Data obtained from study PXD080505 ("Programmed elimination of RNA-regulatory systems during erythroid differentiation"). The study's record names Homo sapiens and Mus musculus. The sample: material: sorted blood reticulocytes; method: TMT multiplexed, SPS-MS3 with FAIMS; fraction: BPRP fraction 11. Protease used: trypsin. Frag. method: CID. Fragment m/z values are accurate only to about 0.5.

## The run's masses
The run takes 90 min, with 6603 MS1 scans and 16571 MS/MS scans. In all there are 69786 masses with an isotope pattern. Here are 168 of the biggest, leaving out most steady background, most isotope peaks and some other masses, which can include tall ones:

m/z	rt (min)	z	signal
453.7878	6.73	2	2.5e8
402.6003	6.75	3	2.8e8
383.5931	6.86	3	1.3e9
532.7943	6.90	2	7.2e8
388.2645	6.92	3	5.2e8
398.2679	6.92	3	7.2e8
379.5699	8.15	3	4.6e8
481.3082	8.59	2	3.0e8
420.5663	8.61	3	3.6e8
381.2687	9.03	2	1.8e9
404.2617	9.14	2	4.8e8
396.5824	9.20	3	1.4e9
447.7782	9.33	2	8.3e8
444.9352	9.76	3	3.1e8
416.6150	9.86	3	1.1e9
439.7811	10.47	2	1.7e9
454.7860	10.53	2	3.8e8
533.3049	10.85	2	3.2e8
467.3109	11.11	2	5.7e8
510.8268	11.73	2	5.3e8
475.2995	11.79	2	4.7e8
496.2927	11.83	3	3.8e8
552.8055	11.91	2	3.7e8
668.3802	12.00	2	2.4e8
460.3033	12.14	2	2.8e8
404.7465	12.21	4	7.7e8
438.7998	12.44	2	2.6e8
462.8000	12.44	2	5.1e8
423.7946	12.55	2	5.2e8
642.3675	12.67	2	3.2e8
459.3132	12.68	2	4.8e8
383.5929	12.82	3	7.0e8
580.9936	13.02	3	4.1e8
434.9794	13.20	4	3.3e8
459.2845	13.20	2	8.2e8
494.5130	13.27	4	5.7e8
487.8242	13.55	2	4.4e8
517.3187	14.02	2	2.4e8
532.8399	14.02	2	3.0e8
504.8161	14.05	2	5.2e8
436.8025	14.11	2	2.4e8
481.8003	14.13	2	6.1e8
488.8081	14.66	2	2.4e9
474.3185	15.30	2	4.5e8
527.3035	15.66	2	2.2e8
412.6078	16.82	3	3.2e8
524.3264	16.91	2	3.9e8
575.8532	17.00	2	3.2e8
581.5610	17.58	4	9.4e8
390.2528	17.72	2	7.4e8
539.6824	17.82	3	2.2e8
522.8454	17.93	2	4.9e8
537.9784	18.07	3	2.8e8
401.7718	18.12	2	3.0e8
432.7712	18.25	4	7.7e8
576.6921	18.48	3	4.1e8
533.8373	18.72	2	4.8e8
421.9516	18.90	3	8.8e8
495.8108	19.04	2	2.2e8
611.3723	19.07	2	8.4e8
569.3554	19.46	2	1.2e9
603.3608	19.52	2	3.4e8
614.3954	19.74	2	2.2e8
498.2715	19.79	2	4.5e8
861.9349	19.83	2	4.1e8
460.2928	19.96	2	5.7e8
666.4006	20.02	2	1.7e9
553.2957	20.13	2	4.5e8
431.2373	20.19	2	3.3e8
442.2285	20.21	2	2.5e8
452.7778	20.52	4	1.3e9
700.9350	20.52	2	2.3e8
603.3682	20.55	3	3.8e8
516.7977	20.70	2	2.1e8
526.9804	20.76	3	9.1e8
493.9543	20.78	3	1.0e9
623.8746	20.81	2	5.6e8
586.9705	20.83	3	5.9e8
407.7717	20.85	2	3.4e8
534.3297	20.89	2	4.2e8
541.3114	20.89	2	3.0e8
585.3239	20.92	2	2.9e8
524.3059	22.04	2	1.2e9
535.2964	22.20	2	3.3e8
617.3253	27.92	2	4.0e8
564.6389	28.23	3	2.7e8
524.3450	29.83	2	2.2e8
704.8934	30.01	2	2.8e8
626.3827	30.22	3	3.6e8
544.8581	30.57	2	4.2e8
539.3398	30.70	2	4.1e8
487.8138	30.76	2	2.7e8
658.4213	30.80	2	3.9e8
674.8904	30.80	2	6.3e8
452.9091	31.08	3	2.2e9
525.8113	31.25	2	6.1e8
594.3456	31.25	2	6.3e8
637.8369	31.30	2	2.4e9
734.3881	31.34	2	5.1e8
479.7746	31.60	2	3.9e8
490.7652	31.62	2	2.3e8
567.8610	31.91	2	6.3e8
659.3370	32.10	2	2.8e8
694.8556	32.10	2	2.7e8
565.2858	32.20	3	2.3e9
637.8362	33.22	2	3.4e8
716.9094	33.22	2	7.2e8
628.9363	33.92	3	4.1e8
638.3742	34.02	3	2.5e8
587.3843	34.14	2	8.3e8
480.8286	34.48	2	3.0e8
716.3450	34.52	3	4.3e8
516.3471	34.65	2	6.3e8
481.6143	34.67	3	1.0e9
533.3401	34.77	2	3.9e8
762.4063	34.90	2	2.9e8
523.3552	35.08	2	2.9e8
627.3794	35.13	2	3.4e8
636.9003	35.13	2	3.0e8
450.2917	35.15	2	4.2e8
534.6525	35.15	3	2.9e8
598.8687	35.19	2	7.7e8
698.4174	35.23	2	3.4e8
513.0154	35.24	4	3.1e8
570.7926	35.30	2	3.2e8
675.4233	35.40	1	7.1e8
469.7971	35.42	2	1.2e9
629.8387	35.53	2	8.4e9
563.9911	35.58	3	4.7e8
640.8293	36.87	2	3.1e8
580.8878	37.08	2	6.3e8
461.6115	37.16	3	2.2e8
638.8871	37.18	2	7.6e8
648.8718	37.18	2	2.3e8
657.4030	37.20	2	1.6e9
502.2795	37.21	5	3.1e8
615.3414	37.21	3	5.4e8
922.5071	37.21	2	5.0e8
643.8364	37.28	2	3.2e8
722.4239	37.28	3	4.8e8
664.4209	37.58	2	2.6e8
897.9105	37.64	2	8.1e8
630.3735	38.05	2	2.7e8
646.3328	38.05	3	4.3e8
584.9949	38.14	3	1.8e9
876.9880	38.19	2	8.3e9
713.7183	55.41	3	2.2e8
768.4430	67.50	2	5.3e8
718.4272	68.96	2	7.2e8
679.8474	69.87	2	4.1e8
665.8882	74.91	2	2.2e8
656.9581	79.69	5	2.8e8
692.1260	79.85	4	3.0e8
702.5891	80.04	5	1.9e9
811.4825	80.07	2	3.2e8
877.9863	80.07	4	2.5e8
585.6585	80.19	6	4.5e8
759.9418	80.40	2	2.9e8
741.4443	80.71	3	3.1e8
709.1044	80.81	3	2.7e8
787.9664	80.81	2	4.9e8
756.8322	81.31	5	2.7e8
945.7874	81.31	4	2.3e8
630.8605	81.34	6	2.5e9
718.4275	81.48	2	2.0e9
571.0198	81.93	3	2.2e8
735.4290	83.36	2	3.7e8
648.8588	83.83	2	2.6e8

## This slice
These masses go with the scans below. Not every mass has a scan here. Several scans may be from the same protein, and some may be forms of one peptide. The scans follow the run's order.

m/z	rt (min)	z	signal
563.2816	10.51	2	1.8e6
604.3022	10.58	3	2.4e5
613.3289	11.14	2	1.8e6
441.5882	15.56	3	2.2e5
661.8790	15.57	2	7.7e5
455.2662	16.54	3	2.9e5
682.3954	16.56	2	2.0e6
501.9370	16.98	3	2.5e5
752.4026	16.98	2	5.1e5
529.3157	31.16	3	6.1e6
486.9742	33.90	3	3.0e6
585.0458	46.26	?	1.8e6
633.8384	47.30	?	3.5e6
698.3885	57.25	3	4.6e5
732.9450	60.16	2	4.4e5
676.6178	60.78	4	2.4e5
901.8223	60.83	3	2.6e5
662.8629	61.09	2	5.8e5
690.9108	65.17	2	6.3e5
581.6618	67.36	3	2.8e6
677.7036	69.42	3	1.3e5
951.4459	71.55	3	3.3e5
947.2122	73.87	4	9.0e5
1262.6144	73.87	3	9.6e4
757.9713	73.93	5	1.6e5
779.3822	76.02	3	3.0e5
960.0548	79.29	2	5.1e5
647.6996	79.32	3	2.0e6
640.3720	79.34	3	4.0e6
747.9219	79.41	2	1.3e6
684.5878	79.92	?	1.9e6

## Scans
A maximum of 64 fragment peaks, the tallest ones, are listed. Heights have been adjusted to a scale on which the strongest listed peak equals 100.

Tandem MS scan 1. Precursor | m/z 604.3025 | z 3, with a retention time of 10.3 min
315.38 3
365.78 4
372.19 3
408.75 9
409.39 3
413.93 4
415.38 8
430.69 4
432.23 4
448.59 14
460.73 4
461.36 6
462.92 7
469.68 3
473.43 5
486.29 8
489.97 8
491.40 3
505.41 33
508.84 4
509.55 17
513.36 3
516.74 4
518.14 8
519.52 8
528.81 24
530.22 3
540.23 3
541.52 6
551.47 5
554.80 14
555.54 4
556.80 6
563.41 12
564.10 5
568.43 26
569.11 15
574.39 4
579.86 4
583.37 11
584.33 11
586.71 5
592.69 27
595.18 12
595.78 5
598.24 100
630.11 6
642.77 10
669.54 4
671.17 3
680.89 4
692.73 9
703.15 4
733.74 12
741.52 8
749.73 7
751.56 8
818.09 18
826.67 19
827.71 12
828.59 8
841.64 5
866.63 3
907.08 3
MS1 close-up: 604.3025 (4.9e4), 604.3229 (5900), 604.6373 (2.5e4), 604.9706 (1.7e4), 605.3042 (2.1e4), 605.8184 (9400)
Match: unidentified

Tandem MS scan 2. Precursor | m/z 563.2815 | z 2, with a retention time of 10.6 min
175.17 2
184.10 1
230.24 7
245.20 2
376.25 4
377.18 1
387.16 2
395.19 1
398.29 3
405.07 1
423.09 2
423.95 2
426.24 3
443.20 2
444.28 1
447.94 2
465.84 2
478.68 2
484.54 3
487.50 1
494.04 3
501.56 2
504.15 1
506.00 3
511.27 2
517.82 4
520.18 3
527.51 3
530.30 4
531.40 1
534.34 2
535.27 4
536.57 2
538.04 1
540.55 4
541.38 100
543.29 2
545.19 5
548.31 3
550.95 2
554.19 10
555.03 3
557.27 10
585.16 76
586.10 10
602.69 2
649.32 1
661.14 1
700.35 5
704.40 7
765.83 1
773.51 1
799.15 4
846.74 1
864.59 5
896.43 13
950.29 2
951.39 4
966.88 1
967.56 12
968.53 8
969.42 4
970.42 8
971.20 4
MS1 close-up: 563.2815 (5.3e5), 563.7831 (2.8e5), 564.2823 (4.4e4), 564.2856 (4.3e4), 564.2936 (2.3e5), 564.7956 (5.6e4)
Match: [+229.1629]-PVDYC[+57.0215]SR
Probability: 99%
From: Kinetochore-associated protein 1 (Kntc1, Q8C3Y4)
Peaks accounted for:
- 585.16: y4
- 700.35: y5
- 426.24: b2
- 541.38: b3
- 704.40: b4
- 864.59: b5
- 951.39: b6
- 398.29: a2
- 554.19: precursor-H2O++
- 586.10: y4 isotope

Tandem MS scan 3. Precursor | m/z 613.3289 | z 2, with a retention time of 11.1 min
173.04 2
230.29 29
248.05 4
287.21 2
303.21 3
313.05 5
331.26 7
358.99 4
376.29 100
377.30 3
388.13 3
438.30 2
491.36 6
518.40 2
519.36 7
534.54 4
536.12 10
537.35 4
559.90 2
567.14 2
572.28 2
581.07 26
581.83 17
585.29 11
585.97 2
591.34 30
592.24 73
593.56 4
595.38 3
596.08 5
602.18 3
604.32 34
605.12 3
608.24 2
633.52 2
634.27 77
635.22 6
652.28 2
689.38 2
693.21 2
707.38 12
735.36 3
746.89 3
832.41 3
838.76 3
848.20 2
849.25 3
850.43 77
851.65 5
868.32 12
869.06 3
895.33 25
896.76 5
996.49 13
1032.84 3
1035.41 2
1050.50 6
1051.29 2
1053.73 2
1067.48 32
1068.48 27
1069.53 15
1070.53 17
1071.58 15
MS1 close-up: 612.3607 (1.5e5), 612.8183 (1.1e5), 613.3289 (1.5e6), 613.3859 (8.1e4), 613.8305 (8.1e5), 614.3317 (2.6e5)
Match: [+229.1629]-TGMDTDK[+229.1629]
Probability: 99%
From: T-complex protein 1 subunit beta (Cct2, P80314)
Peaks accounted for:
- 376.29: y1
- 592.24: y3
- 707.38: y4
- 895.33: y6
- 331.26: b1
- 388.13: b2
- 519.36: b3
- 634.27: b4
- 735.36: b5
- 850.43: b6
- 689.38: y4-H2O
- 832.41: b6-H2O
- 303.21: a1
- 604.32: precursor-H2O++
- 377.30: y1 isotope
- 635.22: b4 isotope

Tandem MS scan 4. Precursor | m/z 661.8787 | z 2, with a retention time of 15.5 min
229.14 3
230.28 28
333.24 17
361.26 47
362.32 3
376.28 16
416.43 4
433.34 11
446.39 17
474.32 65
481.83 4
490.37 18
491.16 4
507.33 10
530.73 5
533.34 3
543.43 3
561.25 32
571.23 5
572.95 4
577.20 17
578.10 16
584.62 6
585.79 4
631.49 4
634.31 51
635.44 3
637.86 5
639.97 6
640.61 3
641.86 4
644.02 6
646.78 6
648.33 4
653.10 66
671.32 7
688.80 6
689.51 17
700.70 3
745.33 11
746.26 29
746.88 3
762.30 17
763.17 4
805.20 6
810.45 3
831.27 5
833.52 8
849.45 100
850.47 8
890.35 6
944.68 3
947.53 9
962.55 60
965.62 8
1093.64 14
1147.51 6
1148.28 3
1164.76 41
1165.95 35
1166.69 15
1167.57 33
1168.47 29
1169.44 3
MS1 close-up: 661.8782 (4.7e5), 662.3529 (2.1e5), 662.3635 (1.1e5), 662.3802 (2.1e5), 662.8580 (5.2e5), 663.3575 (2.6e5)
Match: [+229.1629]-MISQGSGGK[+229.1629]
Probability: 99%
From: CCR4-NOT transcription complex subunit 10 (Cnot10, Q8BH15)
Peaks accounted for:
- 376.28: y1
- 433.34: y2
- 490.37: y3
- 577.20: y4
- 634.31: y5
- 762.30: y6
- 849.45: y7
- 962.55: y8
- 481.83: y8++
- 361.26: b1
- 474.32: b2
- 561.25: b3
- 689.51: b4
- 746.26: b5
- 833.52: b6
- 890.35: b7
- 947.53: b8
- 745.33: y6-NH3
- 543.43: b3-H2O
- 671.32: b4-H2O
- 333.24: a1
- 446.39: a2
- 533.34: a3
- 653.10: precursor-H2O++
- 362.32: b1 isotope
- 635.44: y5 isotope
- 763.17: y6 isotope
- 850.47: y7 isotope

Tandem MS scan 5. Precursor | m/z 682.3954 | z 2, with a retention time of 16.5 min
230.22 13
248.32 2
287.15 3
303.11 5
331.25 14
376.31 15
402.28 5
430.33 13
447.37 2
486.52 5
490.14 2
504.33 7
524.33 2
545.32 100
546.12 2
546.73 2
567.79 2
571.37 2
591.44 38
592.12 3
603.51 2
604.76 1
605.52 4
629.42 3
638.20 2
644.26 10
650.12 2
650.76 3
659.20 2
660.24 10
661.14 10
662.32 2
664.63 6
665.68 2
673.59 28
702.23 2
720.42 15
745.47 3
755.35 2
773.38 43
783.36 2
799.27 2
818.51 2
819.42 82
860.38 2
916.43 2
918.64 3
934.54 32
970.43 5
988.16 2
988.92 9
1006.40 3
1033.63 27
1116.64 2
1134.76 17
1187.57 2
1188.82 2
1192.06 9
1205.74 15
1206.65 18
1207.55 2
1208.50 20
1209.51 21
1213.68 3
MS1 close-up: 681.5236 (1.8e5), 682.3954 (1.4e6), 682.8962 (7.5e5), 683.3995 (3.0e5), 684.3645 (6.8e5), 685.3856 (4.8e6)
Match: [+229.1629]-TVDVESQK[+229.1629]
Probability: 99%
From: Integrator complex assembly factor WDR73 (Wdr73, Q9CWR1)
Peaks accounted for:
- 376.31: y1
- 504.33: y2
- 591.44: y3
- 720.42: y4
- 819.42: y5
- 934.54: y6
- 1033.63: y7
- 331.25: b1
- 430.33: b2
- 545.32: b3
- 773.38: b5
- 970.43: b7-H2O
- 303.11: a1
- 402.28: a2
- 745.47: a5
- 673.59: precursor-H2O++
- 546.12: b3 isotope

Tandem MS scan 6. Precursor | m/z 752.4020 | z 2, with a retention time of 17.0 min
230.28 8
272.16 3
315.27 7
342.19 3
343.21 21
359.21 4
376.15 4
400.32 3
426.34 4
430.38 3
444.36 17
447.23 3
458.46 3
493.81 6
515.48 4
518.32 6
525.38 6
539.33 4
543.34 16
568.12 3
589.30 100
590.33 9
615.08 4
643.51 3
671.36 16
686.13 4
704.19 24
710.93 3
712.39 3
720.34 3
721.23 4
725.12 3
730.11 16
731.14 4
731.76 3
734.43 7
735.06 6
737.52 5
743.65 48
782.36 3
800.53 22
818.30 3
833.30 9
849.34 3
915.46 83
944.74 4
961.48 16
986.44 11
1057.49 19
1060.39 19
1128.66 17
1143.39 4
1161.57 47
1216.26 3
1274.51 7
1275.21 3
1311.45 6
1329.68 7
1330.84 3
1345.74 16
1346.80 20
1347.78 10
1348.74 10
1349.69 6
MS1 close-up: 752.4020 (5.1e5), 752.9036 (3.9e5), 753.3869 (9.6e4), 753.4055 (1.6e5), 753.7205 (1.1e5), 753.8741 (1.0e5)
Match: [+229.1629]-LTVQEDAAASNR
Probability: 99%
From: Glutathione S-transferase C-terminal domain-containing protein (Gstcd, Q5RL51)
Peaks accounted for:
- 376.15: y3
- 447.23: y4
- 518.32: y5
- 589.30: y6
- 704.19: y7
- 833.30: y8
- 961.48: y9
- 1060.39: y10
- 1161.57: y11
- 343.21: b1
- 444.36: b2
- 543.34: b3
- 671.36: b4
- 800.53: b5
- 915.46: b6
- 986.44: b7
- 1057.49: b8
- 1128.66: b9
- 1329.68: b11
- 272.16: y2-NH3
- 359.21: y3-NH3
- 1143.39: y11-H2O
- 426.34: b2-H2O
- 525.38: b3-H2O
- 782.36: b5-H2O
- 315.27: a1
- 515.48: a3
- 643.51: a4
- 743.65: precursor-H2O++
- 590.33: y6 isotope
- 1330.84: b11 isotope

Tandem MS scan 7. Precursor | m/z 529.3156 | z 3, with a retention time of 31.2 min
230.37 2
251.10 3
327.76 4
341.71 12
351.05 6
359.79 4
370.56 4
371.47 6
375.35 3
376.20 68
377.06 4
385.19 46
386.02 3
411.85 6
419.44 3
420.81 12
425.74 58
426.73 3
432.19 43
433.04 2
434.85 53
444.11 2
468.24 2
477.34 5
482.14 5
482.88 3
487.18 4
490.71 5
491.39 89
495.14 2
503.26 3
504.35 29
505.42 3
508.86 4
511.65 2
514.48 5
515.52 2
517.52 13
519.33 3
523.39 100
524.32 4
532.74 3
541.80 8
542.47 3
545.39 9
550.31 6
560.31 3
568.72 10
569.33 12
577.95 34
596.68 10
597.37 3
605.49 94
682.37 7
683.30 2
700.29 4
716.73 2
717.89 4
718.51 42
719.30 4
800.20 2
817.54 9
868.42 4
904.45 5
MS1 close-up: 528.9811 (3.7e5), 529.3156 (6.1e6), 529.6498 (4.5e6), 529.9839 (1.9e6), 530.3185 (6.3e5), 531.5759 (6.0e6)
Match: [+229.1629]-SDLHSVLTQK[+229.1629]
Probability: 99%
From: Autophagy-related protein 16-1 (Atg16l1, Q8C0J2)
Peaks accounted for:
- 376.20: y1
- 504.35: y2
- 605.49: y3
- 718.51: y4
- 817.54: y5
- 577.95: y8++
- 432.19: b2
- 545.39: b3
- 682.37: b4
- 341.71: b4++
- 385.19: b5++
- 868.42: b6
- 434.85: b6++
- 491.39: b7++
- 541.80: b8++
- 425.74: b6-H2O++
- 569.33: y8-NH3++ or y8-H2O++
- 523.39: precursor-H2O+++
- 377.06: y1 isotope
- 433.04: b2 isotope
- 505.42: y2 isotope
- 683.30: b4 isotope

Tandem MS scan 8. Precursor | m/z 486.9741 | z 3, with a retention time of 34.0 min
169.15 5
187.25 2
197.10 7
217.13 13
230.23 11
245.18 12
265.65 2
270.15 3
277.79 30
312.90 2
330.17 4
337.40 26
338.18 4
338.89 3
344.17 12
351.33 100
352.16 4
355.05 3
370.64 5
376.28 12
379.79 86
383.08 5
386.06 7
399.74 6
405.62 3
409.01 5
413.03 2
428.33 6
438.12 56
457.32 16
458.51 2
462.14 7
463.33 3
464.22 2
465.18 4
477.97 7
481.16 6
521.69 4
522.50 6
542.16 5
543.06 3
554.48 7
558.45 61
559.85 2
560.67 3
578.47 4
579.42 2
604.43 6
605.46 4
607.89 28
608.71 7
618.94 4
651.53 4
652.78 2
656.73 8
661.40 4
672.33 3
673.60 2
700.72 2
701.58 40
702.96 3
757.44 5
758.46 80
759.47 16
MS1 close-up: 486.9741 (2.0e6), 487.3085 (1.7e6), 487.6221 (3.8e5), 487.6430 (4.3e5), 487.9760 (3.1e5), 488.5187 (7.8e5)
Match: FPVK[+229.1629]PGDLK[+229.1629]
Probability: 99%
From: Cullin-4A (Cul4a, Q3TCH7)
Peaks accounted for:
- 376.28: y1
- 604.43: y3
- 661.40: y4
- 758.46: y5
- 379.79: y5++
- 558.45: y6++
- 607.89: y7++
- 438.12: y8+++
- 245.18: b2
- 344.17: b3
- 701.58: b4
- 351.33: b4++
- 428.33: b6++
- 217.13: a2
- 759.47: y5 isotope

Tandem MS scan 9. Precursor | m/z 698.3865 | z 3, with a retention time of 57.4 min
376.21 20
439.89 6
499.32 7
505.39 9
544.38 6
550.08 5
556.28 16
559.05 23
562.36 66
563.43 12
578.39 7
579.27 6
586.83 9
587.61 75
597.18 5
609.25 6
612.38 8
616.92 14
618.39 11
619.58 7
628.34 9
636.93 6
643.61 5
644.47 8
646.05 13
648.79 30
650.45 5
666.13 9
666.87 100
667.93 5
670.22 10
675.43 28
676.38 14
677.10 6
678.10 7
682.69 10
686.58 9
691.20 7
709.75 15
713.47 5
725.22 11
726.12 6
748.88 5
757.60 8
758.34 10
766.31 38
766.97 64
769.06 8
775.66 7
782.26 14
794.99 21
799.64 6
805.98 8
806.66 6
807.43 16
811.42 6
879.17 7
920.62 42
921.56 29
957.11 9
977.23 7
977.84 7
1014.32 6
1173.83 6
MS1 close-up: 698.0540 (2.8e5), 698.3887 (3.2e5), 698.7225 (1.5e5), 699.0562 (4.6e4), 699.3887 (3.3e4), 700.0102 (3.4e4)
Match: HLIGADSLIGPDTQIGEK[+229.1629]
Probability: 99%
From: Translation initiation factor eIF2B subunit gamma (Eif2b3, B1AUN2)
Peaks accounted for:
- 376.21: y1
- 505.39: y2
- 562.36: y3
- 675.43: y4
- 559.05: y8++
- 587.61: y9++
- 807.43: b8
- 920.62: b9
- 646.05: b13++
- 709.75: b14++
- 766.31: b15++
- 794.99: b16++
- 544.38: y3-H2O
- 757.60: b15-H2O++
- 563.43: y3 isotope
- 921.56: b9 isotope

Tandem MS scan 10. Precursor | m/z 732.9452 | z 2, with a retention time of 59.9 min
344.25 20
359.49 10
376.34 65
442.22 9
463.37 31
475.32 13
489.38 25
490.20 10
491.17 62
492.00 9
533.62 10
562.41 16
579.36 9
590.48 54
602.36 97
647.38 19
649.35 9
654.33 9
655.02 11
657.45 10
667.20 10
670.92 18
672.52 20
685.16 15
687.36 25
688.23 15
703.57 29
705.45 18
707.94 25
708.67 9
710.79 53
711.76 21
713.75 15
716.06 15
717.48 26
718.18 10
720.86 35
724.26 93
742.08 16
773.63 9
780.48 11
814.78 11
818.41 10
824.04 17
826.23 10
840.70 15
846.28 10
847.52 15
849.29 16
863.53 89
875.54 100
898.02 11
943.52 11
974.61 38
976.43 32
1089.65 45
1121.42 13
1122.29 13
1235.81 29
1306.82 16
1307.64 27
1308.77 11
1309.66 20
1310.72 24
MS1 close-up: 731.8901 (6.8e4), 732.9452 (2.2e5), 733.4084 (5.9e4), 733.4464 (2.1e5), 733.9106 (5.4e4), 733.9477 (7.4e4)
Match: [+229.1629]-NFVGTDIIK[+229.1629]
Probability: 99%
From: Kinetochore-associated protein 1 (Kntc1, Q8C3Y4)
Peaks accounted for:
- 376.34: y1
- 489.38: y2
- 602.36: y3
- 717.48: y4
- 359.49: y4++
- 818.41: y5
- 875.54: y6
- 974.61: y7
- 344.25: b1
- 491.17: b2
- 590.48: b3
- 647.38: b4
- 863.53: b6
- 976.43: b7
- 1089.65: b8
- 463.37: a2
- 562.41: a3
- 724.26: precursor-H2O++
- 490.20: y2 isotope
- 492.00: b2 isotope

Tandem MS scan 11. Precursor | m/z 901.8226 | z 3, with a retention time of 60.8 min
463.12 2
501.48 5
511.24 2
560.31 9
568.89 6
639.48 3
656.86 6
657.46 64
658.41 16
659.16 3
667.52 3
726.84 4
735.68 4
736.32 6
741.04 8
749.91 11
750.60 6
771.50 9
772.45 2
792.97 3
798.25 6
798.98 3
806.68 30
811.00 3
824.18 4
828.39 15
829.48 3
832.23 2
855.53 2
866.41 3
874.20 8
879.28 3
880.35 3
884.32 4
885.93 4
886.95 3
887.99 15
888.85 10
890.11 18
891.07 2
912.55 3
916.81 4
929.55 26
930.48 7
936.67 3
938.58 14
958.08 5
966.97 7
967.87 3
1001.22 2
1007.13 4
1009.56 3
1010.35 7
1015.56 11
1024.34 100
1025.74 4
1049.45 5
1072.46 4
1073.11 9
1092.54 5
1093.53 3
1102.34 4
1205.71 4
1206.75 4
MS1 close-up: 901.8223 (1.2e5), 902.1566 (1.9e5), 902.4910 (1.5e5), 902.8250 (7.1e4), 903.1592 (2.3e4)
Match: [+229.1629]-GVDVVVGGHSNTFLYTGNPPSK[+229.1629]
Probability: 99%
From: 5'-nucleotidase (NT5E, P21589, Homo sapiens)
Peaks accounted for:
- 560.31: y3
- 657.46: y4
- 771.50: y5
- 828.39: y6
- 929.55: y7
- 1092.54: y8
- 1205.71: y9
- 855.53: b7
- 1049.45: b9
- 749.91: b13++
- 938.58: b16++
- 1024.34: b18++
- 741.04: b13-H2O++
- 806.68: b14++ or y21+++
- 658.41: y4 isotope
- 772.45: y5 isotope
- 829.48: y6 isotope
- 930.48: y7 isotope
- 1093.53: y8 isotope
- 1206.75: y9 isotope

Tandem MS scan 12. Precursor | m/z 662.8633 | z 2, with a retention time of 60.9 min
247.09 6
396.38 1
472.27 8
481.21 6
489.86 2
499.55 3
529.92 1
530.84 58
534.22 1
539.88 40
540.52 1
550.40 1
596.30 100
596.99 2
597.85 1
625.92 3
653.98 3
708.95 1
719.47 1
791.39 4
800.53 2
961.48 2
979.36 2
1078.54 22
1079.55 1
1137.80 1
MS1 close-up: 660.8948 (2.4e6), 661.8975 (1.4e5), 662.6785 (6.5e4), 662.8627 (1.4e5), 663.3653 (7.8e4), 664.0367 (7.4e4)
Match: [+229.1629]-GLVYETSVLD
Probability: 90%
From: Citrate synthase, mitochondrial (Cs, Q9CZU6)
Peaks accounted for:
- 247.09: y2
- 791.39: b5
- 1078.54: b8
- 481.21: b3-H2O
- 961.48: b7-H2O
- 653.98: precursor-H2O++
- 1079.55: b8 isotope

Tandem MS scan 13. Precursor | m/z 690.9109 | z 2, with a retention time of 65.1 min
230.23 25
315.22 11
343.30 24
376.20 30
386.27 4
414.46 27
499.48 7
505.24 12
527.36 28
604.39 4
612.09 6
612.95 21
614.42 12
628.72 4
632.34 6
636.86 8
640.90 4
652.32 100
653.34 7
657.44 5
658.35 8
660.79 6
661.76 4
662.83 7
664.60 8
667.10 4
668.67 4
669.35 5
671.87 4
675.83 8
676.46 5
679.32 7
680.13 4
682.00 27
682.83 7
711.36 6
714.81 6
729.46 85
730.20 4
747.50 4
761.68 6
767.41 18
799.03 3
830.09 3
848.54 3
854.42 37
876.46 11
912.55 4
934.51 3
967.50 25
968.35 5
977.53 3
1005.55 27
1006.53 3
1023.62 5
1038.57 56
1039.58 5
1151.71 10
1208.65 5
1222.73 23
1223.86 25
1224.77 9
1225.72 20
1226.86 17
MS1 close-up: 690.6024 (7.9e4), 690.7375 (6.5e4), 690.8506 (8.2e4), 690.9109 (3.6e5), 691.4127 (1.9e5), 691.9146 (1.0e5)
Match: [+229.1629]-LALSDFEK[+229.1629]
Probability: 99%
From: Kinetochore-associated protein 1 (Kntc1, Q8C3Y4)
Peaks accounted for:
- 376.20: y1
- 505.24: y2
- 652.32: y3
- 767.41: y4
- 854.42: y5
- 967.50: y6
- 1038.57: y7
- 343.30: b1
- 414.46: b2
- 527.36: b3
- 614.42: b4
- 729.46: b5
- 876.46: b6
- 1005.55: b7
- 711.36: b5-H2O
- 315.22: a1
- 386.27: a2
- 499.48: a3
- 848.54: a6
- 977.53: a7
- 682.00: precursor-H2O++
- 653.34: y3 isotope
- 968.35: y6 isotope
- 1006.53: b7 isotope
- 1039.58: y7 isotope

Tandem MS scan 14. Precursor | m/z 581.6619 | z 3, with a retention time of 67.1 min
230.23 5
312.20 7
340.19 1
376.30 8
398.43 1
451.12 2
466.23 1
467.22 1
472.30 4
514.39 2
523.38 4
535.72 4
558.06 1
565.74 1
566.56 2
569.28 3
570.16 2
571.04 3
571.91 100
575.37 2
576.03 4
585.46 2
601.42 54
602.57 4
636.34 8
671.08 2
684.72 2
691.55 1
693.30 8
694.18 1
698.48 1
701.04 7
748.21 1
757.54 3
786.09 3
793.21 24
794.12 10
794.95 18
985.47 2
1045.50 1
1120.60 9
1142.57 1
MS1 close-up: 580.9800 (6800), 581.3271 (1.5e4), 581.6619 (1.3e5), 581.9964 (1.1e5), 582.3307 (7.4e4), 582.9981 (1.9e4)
Match: [+229.1629]-IELLGSYDPQK[+229.1629] plus a sodium ion in place of a proton (+21.982 Da), site not determined
Probability: 90%
From: Low molecular weight phosphotyrosine protein phosphatase (Acp1, Q9D358)
Peaks accounted for:
- 376.30: y1
- 601.42: y3
- 1045.50: y7
- 523.38: y7++
- 636.34: y9++
- 701.04: y10++
- 472.30: b2
- 1142.57: b8
- 571.91: b8++
- 684.72: b10++
- 514.39: y7-H2O++
- 571.04: y8-H2O++
- 576.03: precursor-H2O+++
- 602.57: y3 isotope

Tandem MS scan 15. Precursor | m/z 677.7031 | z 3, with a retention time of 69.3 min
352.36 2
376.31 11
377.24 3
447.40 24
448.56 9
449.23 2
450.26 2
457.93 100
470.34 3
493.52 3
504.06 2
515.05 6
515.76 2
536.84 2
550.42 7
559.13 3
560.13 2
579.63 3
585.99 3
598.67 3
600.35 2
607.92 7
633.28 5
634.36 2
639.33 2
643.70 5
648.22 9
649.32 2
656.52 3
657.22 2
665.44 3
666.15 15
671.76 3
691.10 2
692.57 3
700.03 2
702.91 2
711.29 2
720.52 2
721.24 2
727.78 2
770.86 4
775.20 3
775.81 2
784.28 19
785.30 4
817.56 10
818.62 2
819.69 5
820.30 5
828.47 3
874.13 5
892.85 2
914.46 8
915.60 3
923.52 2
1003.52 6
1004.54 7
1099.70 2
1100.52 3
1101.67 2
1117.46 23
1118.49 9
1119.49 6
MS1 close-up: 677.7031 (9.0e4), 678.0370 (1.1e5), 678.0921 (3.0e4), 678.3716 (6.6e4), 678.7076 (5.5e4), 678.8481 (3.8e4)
Match: [+229.1629]-IFGTPEENPPSWAK[+229.1629]
Probability: 99%
From: Jupiter microtubule associated homolog 1 (Jpt1, P97825)
Peaks accounted for:
- 376.31: y1
- 447.40: y2
- 633.28: y3
- 817.56: y5
- 914.46: y6
- 457.93: y6++
- 648.22: b4
- 1003.52: b7
- 1117.46: b8
- 828.47: b13++
- 784.28: b12-H2O++ or b12-NH3++
- 377.24: y1 isotope
- 448.56: y2 isotope
- 634.36: y3 isotope
- 649.32: b4 isotope
- 818.62: y5 isotope
- 915.60: y6 isotope
- 1118.49: b8 isotope

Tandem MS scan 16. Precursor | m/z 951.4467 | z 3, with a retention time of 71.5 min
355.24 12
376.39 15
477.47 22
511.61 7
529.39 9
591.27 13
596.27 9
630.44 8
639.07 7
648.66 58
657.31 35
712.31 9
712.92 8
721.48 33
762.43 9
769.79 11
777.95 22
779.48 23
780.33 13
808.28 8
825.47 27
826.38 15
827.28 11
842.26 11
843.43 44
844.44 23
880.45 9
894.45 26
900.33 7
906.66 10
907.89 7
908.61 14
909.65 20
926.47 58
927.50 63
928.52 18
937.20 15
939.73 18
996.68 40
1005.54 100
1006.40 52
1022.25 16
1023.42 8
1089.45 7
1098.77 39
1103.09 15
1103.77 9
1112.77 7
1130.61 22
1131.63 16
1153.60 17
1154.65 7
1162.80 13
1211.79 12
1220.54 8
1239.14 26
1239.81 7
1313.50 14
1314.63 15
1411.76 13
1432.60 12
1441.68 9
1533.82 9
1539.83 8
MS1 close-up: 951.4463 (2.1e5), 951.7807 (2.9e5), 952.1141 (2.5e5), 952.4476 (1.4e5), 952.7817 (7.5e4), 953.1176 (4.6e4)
Match: SVNLDQWTPEQIQC[+57.0215]MQDMGNTK[+229.1629]
Probability: 99%
From: Stromal membrane-associated protein 1 (Smap1, Q91VZ6)
Peaks accounted for:
- 376.39: y1
- 477.47: y2
- 591.27: y3
- 779.48: y5
- 894.45: y6
- 1153.60: y8
- 1313.50: y9
- 1441.68: y10
- 721.48: y10++
- 777.95: y11++
- 842.26: y12++
- 906.66: y13++
- 1005.54: y15++
- 1098.77: y16++
- 1162.80: y17++
- 1220.54: y18++
- 529.39: b5
- 657.31: b6
- 843.43: b7
- 1411.76: b12
- 1539.83: b13
- 1103.09: b18++
- 1239.14: b21++
- 630.44: y4-H2O
- 762.43: y5-NH3
- 996.68: y15-H2O++
- 1089.45: y16-H2O++
- 825.47: b7-H2O
- 926.47: b8-H2O
- 927.50: b8-NH3
- 780.33: y5 isotope
- 844.44: b7 isotope
- 928.52: b8-NH3 isotope
- 1154.65: y8 isotope

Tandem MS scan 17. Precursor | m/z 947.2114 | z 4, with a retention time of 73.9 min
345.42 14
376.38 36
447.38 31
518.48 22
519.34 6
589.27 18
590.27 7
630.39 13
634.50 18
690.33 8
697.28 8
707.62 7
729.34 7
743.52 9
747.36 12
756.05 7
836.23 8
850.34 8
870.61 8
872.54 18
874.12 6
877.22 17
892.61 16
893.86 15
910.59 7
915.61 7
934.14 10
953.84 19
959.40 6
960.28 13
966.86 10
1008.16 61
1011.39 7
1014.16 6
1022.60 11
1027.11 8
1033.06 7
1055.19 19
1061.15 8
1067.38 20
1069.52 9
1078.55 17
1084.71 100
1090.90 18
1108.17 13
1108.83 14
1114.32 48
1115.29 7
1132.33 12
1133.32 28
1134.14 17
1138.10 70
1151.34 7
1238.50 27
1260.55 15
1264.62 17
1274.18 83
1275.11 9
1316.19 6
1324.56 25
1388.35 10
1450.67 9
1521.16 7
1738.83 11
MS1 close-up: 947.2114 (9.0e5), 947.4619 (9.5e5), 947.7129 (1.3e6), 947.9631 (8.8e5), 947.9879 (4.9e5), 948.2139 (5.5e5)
Match: [+229.1629]-LDGSMETTSEIVDSASHDC[+57.0215]PLATQTYGTAAAK[+229.1629]
Probability: 90%
From: WD repeat domain phosphoinositide-interacting protein 2 (Wipi2, Q80W47)
Peaks accounted for:
- 376.38: y1
- 447.38: y2
- 518.48: y3
- 589.27: y4
- 690.33: y5
- 747.36: y6
- 910.59: y7
- 836.23: y22+++
- 1133.32: b19++
- 1238.50: b21++
- 1324.56: b23++
- 1388.35: b24++
- 892.61: y7-H2O
- 1264.62: b22-H2O++
- 519.34: y3 isotope
- 590.27: y4 isotope

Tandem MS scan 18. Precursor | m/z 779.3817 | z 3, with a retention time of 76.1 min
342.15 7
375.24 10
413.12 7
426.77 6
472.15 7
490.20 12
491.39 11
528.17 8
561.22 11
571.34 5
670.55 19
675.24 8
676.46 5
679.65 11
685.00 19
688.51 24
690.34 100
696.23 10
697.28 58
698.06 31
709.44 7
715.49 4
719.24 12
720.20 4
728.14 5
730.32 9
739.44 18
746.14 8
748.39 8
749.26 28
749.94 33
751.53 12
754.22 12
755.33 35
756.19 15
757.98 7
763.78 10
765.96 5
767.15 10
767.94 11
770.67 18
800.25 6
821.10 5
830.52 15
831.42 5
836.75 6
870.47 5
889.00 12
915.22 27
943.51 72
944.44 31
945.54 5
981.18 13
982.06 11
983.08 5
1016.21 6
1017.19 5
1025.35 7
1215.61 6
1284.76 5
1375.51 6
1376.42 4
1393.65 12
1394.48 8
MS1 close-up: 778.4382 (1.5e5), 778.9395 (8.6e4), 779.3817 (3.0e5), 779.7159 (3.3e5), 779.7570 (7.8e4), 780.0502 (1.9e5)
Match: [+229.1629]-LDIVC[+57.0215]IPDEADM[+15.9949]GTADSLR
Probability: 99%
From: Translation initiation factor eIF2B subunit gamma (Eif2b3, B1AUN2)
Peaks accounted for:
- 375.24: y3
- 490.20: y4
- 561.22: y5
- 719.24: y7
- 1393.65: y13
- 697.28: y13++
- 754.22: y14++
- 571.34: b3
- 670.55: b4
- 830.52: b5
- 943.51: b6
- 1284.76: b9
- 1375.51: y13-H2O
- 981.18: y9 or b16++
- 720.20: y7 isotope
- 831.42: b5 isotope
- 944.44: b6 isotope
- 1376.42: y13-H2O isotope
- 1394.48: y13 isotope

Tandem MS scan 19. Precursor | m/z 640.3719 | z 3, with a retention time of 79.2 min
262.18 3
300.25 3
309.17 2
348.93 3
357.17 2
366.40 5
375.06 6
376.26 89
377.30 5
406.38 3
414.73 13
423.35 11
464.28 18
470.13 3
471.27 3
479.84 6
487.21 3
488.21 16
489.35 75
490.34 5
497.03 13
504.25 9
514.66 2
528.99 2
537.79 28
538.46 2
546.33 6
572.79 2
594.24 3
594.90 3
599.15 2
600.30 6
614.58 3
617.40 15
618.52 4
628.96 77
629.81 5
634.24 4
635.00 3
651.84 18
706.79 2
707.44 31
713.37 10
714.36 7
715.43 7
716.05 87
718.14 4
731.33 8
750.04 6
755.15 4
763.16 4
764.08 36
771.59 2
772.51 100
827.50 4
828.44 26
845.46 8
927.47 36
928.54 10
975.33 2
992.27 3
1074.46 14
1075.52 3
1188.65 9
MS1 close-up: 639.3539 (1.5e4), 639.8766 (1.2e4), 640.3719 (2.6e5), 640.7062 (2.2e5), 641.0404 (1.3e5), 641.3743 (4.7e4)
Match: [+229.1629]-LQEIDVFNNQLK[+229.1629]
Probability: 99%
From: Intersectin-1 (Itsn1, Q9Z0R4)
Peaks accounted for:
- 376.26: y1
- 489.35: y2
- 617.40: y3
- 309.17: y3++
- 731.33: y4
- 845.46: y5
- 423.35: y5++
- 497.03: y6++
- 546.33: y7++
- 600.30: b3
- 713.37: b4
- 828.44: b5
- 927.47: b6
- 464.28: b6++
- 1074.46: b7
- 537.79: b7++
- 1188.65: b8
- 716.05: b10++
- 772.51: b11++
- 827.50: y5-H2O
- 488.21: y6-NH3++ or y6-H2O++
- 377.30: y1 isotope
- 490.34: y2 isotope
- 618.52: y3 isotope
- 928.54: b6 isotope
- 1075.52: b7 isotope

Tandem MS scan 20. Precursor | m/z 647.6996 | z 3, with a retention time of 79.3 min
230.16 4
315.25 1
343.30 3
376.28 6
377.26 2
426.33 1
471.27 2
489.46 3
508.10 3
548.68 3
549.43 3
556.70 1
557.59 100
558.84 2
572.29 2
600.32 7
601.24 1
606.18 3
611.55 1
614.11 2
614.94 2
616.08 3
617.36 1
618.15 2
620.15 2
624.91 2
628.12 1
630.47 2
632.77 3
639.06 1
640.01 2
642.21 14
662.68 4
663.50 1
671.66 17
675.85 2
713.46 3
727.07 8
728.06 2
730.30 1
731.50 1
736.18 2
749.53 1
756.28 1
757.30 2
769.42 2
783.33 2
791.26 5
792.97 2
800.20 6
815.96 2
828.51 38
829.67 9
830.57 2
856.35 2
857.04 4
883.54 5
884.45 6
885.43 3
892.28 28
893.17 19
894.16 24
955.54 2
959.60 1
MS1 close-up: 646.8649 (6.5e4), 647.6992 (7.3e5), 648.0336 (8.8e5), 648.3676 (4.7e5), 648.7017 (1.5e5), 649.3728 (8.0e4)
Match: no confident match

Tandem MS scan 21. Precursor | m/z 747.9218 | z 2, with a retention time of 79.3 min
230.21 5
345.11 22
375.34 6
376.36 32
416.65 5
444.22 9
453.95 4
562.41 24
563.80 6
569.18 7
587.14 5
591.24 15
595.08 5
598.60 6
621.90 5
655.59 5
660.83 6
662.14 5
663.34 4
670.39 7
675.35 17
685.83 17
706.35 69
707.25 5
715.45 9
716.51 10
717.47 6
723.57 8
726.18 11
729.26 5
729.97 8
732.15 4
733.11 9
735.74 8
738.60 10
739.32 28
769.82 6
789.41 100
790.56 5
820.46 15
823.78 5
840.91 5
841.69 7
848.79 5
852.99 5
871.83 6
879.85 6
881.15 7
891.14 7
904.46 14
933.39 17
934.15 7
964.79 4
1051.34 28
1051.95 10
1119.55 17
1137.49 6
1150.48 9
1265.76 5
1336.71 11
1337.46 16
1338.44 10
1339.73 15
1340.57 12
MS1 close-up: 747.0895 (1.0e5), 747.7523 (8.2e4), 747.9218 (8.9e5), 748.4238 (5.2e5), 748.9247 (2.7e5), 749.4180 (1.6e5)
Match: [+229.1629]-DVFDNLWK[+229.1629]
Probability: 99%
From: Kinetochore-associated protein 1 (Kntc1, Q8C3Y4)
Peaks accounted for:
- 376.36: y1
- 562.41: y2
- 675.35: y3
- 789.41: y4
- 904.46: y5
- 1150.48: y7
- 345.11: b1
- 444.22: b2
- 591.24: b3
- 706.35: b4
- 820.46: b5
- 933.39: b6
- 1119.55: b7
- 707.25: b4 isotope
- 790.56: y4 isotope

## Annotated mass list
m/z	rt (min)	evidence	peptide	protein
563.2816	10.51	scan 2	[+229.1629]-PVDYC[+57.0215]SR	Kntc1
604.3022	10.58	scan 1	unknown	-
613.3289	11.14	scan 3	[+229.1629]-TGMDTDK[+229.1629]	Cct2
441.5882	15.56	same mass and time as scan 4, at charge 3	[+229.1629]-MISQGSGGK[+229.1629]	Cnot10
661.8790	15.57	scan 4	[+229.1629]-MISQGSGGK[+229.1629]	Cnot10
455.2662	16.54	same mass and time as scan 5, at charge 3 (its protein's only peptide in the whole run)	[+229.1629]-TVDVESQK[+229.1629]	Wdr73 (rests on one peptide)
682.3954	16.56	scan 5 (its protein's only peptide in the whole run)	[+229.1629]-TVDVESQK[+229.1629]	Wdr73 (rests on one peptide)
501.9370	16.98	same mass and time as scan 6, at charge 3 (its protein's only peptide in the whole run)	[+229.1629]-LTVQEDAAASNR	Gstcd (rests on one peptide)
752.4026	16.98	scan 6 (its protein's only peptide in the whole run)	[+229.1629]-LTVQEDAAASNR	Gstcd (rests on one peptide)
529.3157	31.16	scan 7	[+229.1629]-SDLHSVLTQK[+229.1629]	Atg16l1
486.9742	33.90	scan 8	FPVK[+229.1629]PGDLK[+229.1629]	Cul4a
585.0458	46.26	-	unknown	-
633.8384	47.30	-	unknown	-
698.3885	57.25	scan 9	HLIGADSLIGPDTQIGEK[+229.1629]	Eif2b3
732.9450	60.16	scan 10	[+229.1629]-NFVGTDIIK[+229.1629]	Kntc1
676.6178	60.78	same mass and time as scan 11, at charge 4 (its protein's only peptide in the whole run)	[+229.1629]-GVDVVVGGHSNTFLYTGNPPSK[+229.1629]	NT5E (rests on one peptide)
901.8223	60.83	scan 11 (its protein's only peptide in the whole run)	[+229.1629]-GVDVVVGGHSNTFLYTGNPPSK[+229.1629]	NT5E (rests on one peptide)
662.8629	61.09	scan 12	[+229.1629]-GLVYETSVLD	Cs
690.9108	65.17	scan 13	[+229.1629]-LALSDFEK[+229.1629]	Kntc1
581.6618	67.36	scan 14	[+229.1629]-IELLGSYDPQK[+229.1629] plus a sodium ion in place of a proton (+21.982 Da), site not determined	Acp1
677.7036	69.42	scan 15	[+229.1629]-IFGTPEENPPSWAK[+229.1629]	Jpt1
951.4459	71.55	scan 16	SVNLDQWTPEQIQC[+57.0215]MQDMGNTK[+229.1629]	Smap1
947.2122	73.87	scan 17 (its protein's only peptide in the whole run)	[+229.1629]-LDGSMETTSEIVDSASHDC[+57.0215]PLATQTYGTAAAK[+229.1629]	Wipi2 (rests on one peptide)
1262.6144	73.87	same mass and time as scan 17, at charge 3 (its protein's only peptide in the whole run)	[+229.1629]-LDGSMETTSEIVDSASHDC[+57.0215]PLATQTYGTAAAK[+229.1629]	Wipi2 (rests on one peptide)
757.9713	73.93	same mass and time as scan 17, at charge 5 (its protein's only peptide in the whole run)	[+229.1629]-LDGSMETTSEIVDSASHDC[+57.0215]PLATQTYGTAAAK[+229.1629]	Wipi2 (rests on one peptide)
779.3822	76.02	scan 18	[+229.1629]-LDIVC[+57.0215]IPDEADM[+15.9949]GTADSLR	Eif2b3
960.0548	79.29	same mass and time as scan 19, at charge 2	[+229.1629]-LQEIDVFNNQLK[+229.1629]	Itsn1
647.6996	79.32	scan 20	unknown	-
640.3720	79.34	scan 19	[+229.1629]-LQEIDVFNNQLK[+229.1629]	Itsn1
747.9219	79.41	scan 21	[+229.1629]-DVFDNLWK[+229.1629]	Kntc1
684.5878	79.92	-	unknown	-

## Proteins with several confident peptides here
- Scans 2, 10, 13 and 21: 4 peptides of Kinetochore-associated protein 1 (Kntc1, Q8C3Y4). These scans cover residues 247-255, 706-713, 1356-1363 and 1856-1862 of its 2207 residues.
- Scans 9 and 18: 2 peptides of Translation initiation factor eIF2B subunit gamma (Eif2b3, B1AUN2). These scans cover residues 73-91 and 350-367 of its 452 residues.